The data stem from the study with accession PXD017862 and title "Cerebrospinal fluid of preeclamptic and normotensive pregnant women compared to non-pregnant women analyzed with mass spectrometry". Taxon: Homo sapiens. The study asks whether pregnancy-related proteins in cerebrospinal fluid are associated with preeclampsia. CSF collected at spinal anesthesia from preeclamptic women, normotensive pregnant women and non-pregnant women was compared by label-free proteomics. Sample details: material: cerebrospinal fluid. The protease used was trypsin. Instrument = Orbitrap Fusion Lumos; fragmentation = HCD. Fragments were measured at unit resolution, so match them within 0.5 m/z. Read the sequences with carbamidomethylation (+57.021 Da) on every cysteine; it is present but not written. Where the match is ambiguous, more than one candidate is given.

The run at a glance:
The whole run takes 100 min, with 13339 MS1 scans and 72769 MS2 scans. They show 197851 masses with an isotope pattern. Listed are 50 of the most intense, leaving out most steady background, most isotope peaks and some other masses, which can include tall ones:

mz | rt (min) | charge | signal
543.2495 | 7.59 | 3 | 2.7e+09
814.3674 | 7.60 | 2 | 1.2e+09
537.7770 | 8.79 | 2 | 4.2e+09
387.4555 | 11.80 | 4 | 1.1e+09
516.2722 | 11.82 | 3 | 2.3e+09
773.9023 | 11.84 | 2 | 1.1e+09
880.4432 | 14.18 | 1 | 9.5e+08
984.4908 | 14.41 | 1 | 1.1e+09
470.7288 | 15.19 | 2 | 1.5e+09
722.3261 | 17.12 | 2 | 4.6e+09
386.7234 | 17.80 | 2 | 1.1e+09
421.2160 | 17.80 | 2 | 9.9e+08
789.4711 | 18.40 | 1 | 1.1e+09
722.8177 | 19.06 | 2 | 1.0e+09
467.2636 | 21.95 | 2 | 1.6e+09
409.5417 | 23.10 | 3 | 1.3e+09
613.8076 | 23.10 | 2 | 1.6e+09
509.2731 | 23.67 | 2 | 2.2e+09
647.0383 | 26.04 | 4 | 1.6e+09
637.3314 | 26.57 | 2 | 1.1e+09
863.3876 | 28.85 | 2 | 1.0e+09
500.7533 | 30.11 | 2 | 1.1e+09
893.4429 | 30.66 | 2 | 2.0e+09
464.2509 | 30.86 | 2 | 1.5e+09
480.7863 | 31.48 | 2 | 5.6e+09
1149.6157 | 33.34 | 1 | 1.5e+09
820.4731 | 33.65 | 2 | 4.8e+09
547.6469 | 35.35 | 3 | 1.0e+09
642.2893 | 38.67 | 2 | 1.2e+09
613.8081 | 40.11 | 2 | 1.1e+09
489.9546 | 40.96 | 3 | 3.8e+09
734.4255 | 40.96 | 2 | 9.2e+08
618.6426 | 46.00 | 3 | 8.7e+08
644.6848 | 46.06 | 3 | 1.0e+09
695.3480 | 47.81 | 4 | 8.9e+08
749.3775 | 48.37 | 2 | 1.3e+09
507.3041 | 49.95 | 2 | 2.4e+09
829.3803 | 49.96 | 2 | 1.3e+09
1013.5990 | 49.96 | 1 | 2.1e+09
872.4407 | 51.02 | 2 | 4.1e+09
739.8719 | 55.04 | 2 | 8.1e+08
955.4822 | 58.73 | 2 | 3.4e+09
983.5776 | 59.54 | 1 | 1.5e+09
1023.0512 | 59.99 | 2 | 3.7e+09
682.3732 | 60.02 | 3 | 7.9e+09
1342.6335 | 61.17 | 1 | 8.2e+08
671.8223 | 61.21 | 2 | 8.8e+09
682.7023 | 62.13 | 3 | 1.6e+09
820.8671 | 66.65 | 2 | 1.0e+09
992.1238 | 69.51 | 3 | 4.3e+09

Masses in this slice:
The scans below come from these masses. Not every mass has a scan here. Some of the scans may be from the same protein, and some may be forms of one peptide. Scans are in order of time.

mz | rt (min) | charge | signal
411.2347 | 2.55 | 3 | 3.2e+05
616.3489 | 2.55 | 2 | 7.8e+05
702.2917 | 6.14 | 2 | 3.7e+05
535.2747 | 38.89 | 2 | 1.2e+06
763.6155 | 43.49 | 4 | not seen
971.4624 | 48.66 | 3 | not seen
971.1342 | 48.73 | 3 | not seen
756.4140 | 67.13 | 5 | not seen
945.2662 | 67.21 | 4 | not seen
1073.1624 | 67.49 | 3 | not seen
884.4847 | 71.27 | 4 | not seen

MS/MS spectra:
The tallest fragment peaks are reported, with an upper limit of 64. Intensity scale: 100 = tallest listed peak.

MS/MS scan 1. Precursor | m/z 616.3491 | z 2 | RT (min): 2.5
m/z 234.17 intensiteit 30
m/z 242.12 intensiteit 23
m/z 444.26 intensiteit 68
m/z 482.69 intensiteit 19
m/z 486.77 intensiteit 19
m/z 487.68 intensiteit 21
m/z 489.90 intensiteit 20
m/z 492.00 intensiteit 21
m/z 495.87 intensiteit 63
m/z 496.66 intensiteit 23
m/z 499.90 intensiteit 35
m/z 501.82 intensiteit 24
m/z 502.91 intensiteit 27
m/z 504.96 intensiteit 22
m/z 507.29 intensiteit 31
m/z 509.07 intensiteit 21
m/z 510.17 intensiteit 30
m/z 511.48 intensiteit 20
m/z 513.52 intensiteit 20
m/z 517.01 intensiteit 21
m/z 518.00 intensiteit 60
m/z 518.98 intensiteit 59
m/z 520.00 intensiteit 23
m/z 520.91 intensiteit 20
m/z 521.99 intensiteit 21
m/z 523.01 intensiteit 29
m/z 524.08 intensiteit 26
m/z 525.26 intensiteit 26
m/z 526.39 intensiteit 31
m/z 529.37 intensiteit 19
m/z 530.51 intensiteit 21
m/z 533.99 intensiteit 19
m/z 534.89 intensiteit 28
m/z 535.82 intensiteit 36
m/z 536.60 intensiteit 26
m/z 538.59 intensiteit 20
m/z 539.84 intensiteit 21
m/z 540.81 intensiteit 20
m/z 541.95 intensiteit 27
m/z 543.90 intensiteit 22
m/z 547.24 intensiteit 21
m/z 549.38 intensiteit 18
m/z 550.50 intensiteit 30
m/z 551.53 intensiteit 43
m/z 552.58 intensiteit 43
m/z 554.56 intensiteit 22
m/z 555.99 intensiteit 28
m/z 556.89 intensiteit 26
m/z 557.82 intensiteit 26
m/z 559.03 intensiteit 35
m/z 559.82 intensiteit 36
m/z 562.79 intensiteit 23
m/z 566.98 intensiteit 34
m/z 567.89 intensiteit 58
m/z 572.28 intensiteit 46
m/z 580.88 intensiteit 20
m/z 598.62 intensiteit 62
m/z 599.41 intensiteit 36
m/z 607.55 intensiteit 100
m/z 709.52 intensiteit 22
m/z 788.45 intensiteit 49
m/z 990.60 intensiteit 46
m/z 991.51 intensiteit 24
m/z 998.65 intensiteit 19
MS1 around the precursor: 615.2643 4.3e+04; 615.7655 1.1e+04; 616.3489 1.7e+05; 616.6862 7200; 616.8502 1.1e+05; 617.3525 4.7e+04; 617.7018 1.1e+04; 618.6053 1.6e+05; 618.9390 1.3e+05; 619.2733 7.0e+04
Annotation:
y2+	234.17
y4+	444.26
y5+	572.28
y6+	709.52
y9+	990.60
y9++	495.87
y10++	559.82
b2+	242.12
b7+	788.45
b9+	998.65
b9++	499.90
prec-H2O++	607.55
y9+ iso1	991.51
Candidate: LQGSHHKPLSK (confidence 99%)

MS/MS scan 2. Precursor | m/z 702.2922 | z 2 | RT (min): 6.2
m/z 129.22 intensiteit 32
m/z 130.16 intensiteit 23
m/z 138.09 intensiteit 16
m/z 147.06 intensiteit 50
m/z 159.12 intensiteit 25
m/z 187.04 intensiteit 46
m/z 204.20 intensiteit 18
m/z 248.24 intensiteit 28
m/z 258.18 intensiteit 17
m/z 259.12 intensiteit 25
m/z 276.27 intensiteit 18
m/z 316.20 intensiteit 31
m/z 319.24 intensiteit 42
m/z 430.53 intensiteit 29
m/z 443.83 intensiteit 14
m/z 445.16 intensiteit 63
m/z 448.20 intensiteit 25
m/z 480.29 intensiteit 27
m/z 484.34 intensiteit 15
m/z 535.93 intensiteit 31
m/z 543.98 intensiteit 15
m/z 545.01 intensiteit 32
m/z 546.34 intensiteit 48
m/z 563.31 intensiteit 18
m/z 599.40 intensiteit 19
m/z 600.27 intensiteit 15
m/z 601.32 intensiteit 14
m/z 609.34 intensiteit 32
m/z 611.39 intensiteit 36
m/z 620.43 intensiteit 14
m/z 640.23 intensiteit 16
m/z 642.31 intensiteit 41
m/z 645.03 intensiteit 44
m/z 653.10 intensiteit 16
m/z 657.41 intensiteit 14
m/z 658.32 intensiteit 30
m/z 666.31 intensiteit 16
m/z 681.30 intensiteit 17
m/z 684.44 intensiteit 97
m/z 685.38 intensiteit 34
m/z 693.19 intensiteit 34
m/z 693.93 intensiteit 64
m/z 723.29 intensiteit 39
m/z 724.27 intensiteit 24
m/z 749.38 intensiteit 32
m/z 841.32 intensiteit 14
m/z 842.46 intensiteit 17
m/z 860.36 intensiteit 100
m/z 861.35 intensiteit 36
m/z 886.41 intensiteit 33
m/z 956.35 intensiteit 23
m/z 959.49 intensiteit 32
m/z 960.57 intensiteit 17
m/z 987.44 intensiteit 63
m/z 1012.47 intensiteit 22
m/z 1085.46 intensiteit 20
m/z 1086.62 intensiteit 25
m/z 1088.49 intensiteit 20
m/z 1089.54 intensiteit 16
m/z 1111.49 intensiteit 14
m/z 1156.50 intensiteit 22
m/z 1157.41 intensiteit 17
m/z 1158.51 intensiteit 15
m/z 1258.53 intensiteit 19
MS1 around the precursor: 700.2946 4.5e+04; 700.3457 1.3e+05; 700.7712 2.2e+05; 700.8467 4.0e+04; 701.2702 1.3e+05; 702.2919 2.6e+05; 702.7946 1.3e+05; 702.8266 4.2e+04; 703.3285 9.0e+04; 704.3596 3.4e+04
Annotation:
y1+	147.06
y2+	248.24
y3+	319.24
y4+	448.20
y5+	563.31
y6+	723.29
y7+	860.36
y8+	959.49
y8++	480.29
y9+	1088.49
y9++	545.01
y10++	609.34
y11++	645.03
b2+	187.04
b3+	316.20
b4+	445.16
b6+	681.30
b7+	841.32
b8+	956.35
b9+	1085.46
b10+	1156.50
a2+	159.12
prec-H2O++	693.19
y6+ iso1	724.27
y7+ iso1	861.35
y8+ iso1	960.57
y9+ iso1	1089.54
b10+ iso1	1157.41
Candidate: DAQ[Deamidated]EVHCDEATK (confidence 99%)

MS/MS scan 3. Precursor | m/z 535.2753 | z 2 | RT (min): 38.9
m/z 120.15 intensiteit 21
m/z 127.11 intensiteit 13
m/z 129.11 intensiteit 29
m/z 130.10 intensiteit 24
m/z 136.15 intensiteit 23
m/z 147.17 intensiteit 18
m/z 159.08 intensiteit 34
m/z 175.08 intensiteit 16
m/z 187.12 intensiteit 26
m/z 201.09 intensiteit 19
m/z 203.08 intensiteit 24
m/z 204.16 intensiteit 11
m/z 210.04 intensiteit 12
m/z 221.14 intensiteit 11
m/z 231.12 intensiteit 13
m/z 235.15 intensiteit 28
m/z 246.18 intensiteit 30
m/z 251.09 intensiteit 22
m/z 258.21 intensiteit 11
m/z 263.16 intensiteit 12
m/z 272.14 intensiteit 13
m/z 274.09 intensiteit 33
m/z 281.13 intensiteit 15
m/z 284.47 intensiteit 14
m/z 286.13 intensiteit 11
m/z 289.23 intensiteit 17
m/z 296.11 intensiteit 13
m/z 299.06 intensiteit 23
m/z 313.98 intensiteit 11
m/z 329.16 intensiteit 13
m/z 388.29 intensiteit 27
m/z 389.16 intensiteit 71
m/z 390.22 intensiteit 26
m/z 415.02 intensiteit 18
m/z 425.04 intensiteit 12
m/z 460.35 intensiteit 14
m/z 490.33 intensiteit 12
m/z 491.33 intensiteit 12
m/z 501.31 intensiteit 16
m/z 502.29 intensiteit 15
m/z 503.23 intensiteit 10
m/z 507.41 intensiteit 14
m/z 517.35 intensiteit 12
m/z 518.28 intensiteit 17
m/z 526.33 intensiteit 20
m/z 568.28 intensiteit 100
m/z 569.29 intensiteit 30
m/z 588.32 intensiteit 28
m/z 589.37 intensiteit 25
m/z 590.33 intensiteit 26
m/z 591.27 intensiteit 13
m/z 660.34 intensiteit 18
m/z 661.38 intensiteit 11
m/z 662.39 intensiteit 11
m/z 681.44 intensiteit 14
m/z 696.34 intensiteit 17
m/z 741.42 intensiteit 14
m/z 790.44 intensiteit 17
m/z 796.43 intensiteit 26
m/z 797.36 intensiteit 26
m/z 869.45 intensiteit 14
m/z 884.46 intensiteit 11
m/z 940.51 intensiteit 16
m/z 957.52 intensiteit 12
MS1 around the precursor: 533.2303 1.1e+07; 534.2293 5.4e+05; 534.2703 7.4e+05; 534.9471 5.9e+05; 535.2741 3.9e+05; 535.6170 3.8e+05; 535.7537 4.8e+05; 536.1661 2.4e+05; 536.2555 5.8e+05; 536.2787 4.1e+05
Annotation:
y1+	175.08
y3+	329.16
y6+	568.28
y7+	681.44
y8+	796.43
b2+	274.09
b3+	389.16
b7+	741.42
a2+	246.18
prec-H2O++	526.33
W immonium	159.08
b3+ iso1	390.22
y6+ iso1	569.29
Candidate: SWDLPAAPGR (confidence 99%)

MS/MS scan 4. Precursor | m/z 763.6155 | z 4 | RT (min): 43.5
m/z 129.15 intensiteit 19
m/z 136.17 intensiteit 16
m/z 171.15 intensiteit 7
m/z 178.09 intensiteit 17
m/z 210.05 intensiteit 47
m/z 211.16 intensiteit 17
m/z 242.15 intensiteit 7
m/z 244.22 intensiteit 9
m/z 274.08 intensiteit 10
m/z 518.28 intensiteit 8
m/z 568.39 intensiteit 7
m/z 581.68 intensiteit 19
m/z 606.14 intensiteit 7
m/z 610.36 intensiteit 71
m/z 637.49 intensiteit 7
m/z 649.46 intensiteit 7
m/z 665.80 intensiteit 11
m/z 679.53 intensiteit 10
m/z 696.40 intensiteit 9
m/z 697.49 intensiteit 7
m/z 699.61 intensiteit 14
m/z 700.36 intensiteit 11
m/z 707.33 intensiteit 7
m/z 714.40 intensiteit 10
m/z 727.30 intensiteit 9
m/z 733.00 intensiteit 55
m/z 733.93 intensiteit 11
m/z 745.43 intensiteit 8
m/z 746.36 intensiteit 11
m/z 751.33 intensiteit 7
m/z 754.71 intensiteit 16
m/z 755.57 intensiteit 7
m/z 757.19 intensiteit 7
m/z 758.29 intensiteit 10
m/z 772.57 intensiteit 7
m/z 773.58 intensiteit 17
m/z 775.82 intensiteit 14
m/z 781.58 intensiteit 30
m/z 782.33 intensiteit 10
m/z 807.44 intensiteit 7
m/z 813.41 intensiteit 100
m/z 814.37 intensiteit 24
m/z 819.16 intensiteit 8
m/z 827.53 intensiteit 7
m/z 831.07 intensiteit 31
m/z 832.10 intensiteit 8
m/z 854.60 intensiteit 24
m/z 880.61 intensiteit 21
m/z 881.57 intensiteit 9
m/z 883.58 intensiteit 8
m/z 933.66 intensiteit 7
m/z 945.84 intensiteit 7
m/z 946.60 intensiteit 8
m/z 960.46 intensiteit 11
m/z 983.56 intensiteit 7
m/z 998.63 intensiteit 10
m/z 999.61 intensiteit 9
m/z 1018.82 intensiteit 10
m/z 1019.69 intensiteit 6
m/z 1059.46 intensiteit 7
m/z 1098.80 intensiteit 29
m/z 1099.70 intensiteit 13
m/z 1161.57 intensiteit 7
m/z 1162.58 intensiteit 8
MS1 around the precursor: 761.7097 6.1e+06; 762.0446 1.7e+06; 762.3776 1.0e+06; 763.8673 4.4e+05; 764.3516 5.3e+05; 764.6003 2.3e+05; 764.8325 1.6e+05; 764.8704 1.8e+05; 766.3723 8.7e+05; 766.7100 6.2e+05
Annotation:
y13++	781.58
y14++	831.07
y15++	880.61
y16++	945.84
y21+++	813.41
b7+	714.40
b10+	998.63
b11+	1161.57
b14++	746.36
b20++	1059.46
y1-H2O+	129.15
y13-H2O++	772.57
y5+ or b13++	696.40
Y immonium	136.17
Candidate: AFHTASVLGNYMVVYGGNVHTHYQEEK (confidence 90%)

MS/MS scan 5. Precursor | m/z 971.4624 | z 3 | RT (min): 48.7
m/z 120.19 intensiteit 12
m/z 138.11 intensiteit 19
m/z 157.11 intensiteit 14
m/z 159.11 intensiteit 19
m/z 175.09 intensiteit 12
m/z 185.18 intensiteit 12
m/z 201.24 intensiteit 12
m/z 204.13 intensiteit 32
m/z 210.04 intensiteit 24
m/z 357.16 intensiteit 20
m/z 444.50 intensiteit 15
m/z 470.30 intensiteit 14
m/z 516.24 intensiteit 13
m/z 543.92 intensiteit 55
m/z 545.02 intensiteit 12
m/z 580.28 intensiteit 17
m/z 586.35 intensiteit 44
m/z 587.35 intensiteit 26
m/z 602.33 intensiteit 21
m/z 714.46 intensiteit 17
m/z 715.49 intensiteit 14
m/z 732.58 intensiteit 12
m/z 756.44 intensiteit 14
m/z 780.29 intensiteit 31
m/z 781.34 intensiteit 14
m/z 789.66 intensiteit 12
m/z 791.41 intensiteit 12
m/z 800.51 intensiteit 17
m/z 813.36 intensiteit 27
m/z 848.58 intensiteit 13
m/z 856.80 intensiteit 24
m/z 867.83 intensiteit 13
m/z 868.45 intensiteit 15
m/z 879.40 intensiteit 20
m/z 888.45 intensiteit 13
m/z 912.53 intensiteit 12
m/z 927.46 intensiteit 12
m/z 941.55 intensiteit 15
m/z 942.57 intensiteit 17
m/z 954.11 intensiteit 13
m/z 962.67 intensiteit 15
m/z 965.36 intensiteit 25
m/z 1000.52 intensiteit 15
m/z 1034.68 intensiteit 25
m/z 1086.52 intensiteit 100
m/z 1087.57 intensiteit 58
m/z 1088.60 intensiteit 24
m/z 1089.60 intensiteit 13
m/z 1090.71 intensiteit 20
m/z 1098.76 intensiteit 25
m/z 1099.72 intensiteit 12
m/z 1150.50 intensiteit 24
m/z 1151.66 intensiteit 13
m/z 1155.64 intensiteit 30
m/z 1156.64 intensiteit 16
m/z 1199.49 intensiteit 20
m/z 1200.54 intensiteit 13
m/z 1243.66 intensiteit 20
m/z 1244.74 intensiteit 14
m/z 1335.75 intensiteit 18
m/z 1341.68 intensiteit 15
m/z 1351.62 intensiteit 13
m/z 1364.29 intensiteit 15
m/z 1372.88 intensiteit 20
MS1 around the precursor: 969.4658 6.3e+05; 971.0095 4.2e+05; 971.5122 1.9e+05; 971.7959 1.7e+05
Annotation:
y1+	175.09
y7+	888.45
y9+	1086.52
y9++	543.92
y10+	1199.49
y15++	867.83
y16++	941.55
y17++	1034.68
y18++	1098.76
y23++	1364.29
b2+	185.18
b5+	516.24
b14++	800.51
b15++	856.80
a2+ or y1-H2O+	157.11
prec-H2O+++	965.36
F immonium	120.19
W immonium	159.11
y9+ iso1	1087.57
y10+ iso1	1200.54
Candidate: SPESDSIQWFHNGNLIPTHTQPSYR with an M+1 precursor (confidence 75%); SPESDSIQWFHN[Deamidated]GNLIPTHTQPSYR (confidence 5%); SPESDSIQ[Deamidated]WFHNGNLIPTHTQPSYR (confidence 5%)

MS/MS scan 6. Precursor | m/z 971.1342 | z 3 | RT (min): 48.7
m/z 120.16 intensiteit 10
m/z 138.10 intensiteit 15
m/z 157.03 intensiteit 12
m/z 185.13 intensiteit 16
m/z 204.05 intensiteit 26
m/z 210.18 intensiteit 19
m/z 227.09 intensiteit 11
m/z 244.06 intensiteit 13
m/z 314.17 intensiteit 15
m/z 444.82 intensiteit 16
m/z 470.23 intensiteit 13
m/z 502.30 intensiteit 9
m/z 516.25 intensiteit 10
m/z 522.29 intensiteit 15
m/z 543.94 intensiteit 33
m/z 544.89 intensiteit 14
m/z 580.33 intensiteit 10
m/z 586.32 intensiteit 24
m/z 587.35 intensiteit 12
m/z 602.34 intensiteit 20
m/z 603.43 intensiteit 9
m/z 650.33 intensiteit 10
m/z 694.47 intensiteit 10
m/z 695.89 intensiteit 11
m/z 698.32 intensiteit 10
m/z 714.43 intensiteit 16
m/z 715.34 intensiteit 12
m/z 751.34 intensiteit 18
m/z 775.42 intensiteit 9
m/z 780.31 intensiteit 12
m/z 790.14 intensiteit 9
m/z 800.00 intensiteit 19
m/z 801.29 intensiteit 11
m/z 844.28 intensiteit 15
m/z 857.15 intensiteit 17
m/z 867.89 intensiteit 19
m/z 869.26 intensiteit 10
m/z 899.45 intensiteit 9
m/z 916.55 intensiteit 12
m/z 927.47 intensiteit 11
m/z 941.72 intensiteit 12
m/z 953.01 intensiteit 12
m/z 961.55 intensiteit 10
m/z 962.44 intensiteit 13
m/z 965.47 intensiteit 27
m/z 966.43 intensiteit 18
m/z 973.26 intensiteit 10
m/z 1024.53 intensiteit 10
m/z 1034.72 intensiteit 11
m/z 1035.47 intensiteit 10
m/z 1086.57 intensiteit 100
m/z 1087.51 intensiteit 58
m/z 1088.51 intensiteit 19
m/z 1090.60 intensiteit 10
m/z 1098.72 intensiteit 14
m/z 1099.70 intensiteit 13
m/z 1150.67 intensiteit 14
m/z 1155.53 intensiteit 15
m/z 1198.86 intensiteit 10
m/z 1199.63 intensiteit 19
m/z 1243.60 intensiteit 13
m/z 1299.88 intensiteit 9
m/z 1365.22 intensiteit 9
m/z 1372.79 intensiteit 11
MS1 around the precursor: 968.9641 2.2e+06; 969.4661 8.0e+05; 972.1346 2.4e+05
Annotation:
y4+	522.29
y5+	650.33
y6+	751.34
y7++	444.82
y9+	1086.57
y9++	543.94
y10+	1199.63
y15++	867.89
y16++	941.72
y17++	1034.72
y18++	1098.72
y20++	1198.86
y22++	1299.88
b2+	185.13
b3+	314.17
b5+	516.25
b8+	844.28
b15++	857.15
b17++	962.44
b7-H2O+	698.32
b17-H2O++	953.01
a2+ or y1-H2O+	157.03
prec-H2O+++	965.47
F immonium	120.16
y9+ iso1	1087.51
Candidate: SPESDSIQWFHNGNLIPTHTQPSYR (confidence 99%)

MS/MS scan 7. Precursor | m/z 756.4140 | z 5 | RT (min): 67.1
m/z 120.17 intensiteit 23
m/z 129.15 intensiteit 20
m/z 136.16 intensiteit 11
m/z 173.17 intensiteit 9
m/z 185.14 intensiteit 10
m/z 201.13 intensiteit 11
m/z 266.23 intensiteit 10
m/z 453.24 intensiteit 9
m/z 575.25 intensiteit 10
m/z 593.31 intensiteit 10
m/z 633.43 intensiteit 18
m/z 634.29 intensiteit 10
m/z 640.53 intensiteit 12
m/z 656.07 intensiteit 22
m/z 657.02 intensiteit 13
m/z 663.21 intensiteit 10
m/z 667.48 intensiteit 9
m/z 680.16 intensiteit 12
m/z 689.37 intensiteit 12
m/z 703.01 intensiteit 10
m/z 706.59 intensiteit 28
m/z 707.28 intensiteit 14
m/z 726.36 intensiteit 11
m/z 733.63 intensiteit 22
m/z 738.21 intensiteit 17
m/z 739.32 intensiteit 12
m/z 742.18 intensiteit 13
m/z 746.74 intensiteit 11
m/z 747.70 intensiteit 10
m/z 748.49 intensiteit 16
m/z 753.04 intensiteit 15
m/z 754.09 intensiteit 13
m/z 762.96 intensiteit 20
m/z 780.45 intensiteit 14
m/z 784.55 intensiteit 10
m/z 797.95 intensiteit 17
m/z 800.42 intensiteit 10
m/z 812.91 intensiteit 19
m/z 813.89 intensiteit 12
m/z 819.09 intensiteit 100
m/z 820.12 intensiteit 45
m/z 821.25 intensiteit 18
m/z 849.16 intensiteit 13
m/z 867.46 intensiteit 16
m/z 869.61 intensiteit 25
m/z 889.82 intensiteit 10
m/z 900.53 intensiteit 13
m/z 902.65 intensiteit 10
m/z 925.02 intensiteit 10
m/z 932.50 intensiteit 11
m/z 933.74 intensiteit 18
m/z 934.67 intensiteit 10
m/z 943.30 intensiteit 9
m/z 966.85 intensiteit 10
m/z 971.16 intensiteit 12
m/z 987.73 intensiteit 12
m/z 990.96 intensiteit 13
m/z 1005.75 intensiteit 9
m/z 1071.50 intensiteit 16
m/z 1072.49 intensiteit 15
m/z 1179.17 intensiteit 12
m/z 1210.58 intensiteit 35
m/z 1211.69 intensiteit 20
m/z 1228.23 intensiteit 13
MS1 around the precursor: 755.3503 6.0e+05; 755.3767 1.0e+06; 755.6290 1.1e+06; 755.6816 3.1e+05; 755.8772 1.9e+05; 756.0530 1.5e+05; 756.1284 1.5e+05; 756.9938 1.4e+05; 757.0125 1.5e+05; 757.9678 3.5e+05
Annotation:
y11++	656.07
y12++	706.59
y13++	762.96
y15++	869.61
y16++	933.74
y20++	1179.17
b5+	633.43
b6+	780.45
b7+	867.46
b10+	1210.58
y1-H2O+	129.15
b14++ or y21+++	819.09
F immonium	120.17
b5+ iso1	634.29
b10+ iso1	1211.69
Candidate: SRLFEFSLDDLPSEFQQVNITPSKFILKPRPK with an M+1 precursor (confidence 85%)

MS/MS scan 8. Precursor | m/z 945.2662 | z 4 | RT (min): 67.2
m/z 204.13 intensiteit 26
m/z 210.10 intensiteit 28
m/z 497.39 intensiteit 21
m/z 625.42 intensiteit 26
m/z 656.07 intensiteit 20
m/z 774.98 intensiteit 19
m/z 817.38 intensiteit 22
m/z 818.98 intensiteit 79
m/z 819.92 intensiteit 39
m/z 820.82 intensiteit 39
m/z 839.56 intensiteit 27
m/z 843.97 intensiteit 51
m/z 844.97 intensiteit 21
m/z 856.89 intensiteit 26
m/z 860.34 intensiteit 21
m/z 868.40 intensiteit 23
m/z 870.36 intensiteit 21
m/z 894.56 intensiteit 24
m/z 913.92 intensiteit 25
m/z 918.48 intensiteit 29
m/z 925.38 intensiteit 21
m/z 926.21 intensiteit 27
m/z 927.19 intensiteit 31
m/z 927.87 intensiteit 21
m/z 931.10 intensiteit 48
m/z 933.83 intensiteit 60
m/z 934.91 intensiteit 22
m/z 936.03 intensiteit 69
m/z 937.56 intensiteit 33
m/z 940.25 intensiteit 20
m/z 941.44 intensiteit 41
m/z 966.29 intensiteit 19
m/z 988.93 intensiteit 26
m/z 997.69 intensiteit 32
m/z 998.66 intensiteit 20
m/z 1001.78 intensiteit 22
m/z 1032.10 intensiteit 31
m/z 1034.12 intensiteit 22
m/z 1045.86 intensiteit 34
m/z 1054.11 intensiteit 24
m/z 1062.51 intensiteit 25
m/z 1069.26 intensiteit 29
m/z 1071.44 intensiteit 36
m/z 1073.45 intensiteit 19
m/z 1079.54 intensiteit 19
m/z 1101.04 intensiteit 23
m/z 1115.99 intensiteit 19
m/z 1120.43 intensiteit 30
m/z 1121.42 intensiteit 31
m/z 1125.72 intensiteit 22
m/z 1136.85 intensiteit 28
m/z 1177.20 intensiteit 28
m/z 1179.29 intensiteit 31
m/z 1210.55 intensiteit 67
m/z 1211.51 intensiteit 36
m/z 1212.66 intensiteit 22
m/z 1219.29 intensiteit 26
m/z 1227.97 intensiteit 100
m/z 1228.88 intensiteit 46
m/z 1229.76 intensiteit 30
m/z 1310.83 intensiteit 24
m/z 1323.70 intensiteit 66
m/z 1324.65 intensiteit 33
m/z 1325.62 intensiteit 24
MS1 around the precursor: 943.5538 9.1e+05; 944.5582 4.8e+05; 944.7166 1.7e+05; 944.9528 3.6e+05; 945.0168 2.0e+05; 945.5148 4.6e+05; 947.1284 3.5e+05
Annotation:
y4+	497.39
y5+	625.42
y11+	1310.83
y11++	656.07
y16++	933.83
y17++	997.69
y18++	1071.44
y20++	1179.29
y21++	1227.97
y22+++	856.89
b10+	1210.55
b11+	1323.70
b14++ or y21+++	818.98
b10+ iso1	1211.51
b11+ iso1	1324.65
Candidate: SRLFEFSLDDLPSEFQQVNITPSKFILKPRPK with an M+1 precursor (confidence 90%)

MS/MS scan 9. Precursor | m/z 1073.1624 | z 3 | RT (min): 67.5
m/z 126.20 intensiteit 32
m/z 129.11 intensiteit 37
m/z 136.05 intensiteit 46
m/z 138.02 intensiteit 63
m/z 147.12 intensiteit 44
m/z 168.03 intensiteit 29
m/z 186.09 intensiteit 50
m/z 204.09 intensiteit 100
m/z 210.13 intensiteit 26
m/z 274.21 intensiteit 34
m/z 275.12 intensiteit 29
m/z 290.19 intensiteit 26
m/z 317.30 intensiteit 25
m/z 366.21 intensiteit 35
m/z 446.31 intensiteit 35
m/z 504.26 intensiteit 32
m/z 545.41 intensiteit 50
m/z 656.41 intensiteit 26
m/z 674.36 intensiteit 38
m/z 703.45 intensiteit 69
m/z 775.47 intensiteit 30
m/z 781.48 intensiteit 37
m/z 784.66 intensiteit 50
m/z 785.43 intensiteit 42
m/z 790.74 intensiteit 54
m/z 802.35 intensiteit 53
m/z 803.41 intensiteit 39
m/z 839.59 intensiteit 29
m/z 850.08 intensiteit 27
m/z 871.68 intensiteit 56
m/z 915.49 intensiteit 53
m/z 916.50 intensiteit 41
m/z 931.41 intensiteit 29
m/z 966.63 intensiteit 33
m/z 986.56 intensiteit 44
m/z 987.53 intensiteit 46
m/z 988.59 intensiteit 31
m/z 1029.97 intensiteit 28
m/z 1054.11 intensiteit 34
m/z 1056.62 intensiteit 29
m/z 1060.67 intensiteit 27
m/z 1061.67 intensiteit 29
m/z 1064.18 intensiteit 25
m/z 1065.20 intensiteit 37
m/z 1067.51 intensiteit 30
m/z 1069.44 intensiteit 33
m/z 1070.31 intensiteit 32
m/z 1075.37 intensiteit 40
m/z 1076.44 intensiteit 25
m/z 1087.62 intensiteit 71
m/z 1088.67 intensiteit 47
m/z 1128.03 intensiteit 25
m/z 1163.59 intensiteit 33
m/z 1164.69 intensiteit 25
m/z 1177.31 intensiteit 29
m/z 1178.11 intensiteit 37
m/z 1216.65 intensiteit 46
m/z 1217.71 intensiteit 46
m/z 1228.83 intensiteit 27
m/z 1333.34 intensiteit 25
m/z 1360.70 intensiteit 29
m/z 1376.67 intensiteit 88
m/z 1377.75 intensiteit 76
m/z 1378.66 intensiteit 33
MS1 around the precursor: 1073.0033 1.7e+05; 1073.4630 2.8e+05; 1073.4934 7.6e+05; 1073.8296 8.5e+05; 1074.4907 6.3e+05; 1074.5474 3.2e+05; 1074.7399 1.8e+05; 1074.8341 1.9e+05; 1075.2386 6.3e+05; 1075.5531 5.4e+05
Annotation:
y1+	147.12
y3+	317.30
y4+	446.31
y5+	545.41
y6+	674.36
y7+	802.35
y8+	915.49
y9+	986.56
y10+	1087.62
y11+	1216.65
y12+	1376.67
b16++	871.68
y1-H2O+	129.11
y6-H2O+	656.41
b19-H2O++	1056.62
Y immonium	136.05
y10+ iso1	1088.67
y12+ iso1	1377.75
Candidate: SSPSFSSLHYQDAGNYVCETALQEVEGLK with an M+1 precursor (confidence 45%); SSPSFSSLHYQ[Deamidated]DAGNYVCETALQEVEGLK (confidence 15%); SSPSFSSLHYQDAGN[Deamidated]YVCETALQEVEGLK (confidence 10%)

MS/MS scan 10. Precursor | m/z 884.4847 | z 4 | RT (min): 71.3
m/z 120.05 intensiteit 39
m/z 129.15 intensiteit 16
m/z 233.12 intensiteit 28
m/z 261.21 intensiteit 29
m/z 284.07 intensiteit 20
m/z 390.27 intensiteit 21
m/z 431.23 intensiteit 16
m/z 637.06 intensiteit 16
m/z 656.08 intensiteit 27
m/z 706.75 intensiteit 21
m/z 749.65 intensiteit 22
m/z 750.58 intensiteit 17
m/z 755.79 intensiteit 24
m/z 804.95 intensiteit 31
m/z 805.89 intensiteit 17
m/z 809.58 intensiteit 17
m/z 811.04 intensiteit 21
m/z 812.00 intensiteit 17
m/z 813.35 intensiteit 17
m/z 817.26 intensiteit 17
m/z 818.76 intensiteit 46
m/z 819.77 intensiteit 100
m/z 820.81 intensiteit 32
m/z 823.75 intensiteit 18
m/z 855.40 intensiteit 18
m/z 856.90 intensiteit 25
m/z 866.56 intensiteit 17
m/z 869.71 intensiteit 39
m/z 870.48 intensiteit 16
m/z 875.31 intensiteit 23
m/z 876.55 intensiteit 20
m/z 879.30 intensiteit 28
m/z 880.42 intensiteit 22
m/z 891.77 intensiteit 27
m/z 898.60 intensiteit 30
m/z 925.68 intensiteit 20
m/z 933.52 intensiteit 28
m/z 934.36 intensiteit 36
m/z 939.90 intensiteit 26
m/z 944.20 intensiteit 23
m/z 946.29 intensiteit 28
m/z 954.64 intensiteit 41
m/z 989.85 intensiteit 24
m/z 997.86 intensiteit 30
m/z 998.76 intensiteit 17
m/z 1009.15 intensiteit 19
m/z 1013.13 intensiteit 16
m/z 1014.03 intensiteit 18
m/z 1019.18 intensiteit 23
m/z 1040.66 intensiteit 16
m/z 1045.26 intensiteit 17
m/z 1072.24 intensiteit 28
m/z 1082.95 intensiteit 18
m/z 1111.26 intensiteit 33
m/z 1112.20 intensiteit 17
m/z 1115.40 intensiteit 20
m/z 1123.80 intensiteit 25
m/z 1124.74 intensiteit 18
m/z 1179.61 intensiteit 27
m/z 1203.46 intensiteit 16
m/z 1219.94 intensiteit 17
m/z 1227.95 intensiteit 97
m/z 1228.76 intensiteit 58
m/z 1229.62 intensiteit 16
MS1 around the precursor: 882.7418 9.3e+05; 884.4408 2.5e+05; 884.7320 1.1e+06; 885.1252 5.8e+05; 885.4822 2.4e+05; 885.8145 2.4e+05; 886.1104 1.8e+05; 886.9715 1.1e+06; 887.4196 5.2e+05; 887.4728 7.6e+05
Annotation:
y11++	656.08
y15++	869.71
y17++	997.86
y20++	1179.61
y21++	1227.95
y21+++	818.76
b2+	261.21
b3+	390.27
y1-H2O+	129.15
a2+	233.12
y16++ or y24+++	933.52
F immonium	120.05
Candidate: LFEFSLDDLPSEFQQVNITPSKFILKPRPK with an M+1 precursor (confidence 95%)

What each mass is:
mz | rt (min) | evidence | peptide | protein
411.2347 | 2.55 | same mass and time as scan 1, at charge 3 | LQGSHHKPLSK | GPR37
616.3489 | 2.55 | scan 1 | LQGSHHKPLSK | GPR37
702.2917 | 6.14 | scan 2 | DAQ[Deamidated]EVHCDEATK | BTD
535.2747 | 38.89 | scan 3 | SWDLPAAPGR | GPR37
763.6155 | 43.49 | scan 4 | AFHTASVLGNYMVVYGGNVHTHYQEEK | MEGF8
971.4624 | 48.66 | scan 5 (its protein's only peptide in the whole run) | SPESDSIQWFHNGNLIPTHTQPSYR with an M+1 precursor (modification uncertain) | FCGR2A (or a close relative) (rests on one peptide)
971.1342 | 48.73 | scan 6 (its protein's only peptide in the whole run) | SPESDSIQWFHNGNLIPTHTQPSYR | FCGR2A (or a close relative) (rests on one peptide)
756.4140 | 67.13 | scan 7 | SRLFEFSLDDLPSEFQQVNITPSKFILKPRPK with an M+1 precursor | ADAM22
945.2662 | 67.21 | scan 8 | SRLFEFSLDDLPSEFQQVNITPSKFILKPRPK with an M+1 precursor | ADAM22
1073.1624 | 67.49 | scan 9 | SSPSFSSLHYQDAGNYVCETALQEVEGLK with an M+1 precursor (only a guess) | ALCAM, if the peptide is right
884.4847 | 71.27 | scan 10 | LFEFSLDDLPSEFQQVNITPSKFILKPRPK with an M+1 precursor | ADAM22

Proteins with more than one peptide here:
- Scans 1 and 3: 2 peptides of Prosaposin receptor GPR37 (GPR37, O15354). These scans cover residues 85-94 and 189-199 of its 613 residues.
- Scans 7, 8 and 10: 2 peptides of Disintegrin and metalloproteinase domain-containing protein 22 (ADAM22, Q9P0K1). These scans cover residues 190-221 of its 906 residues.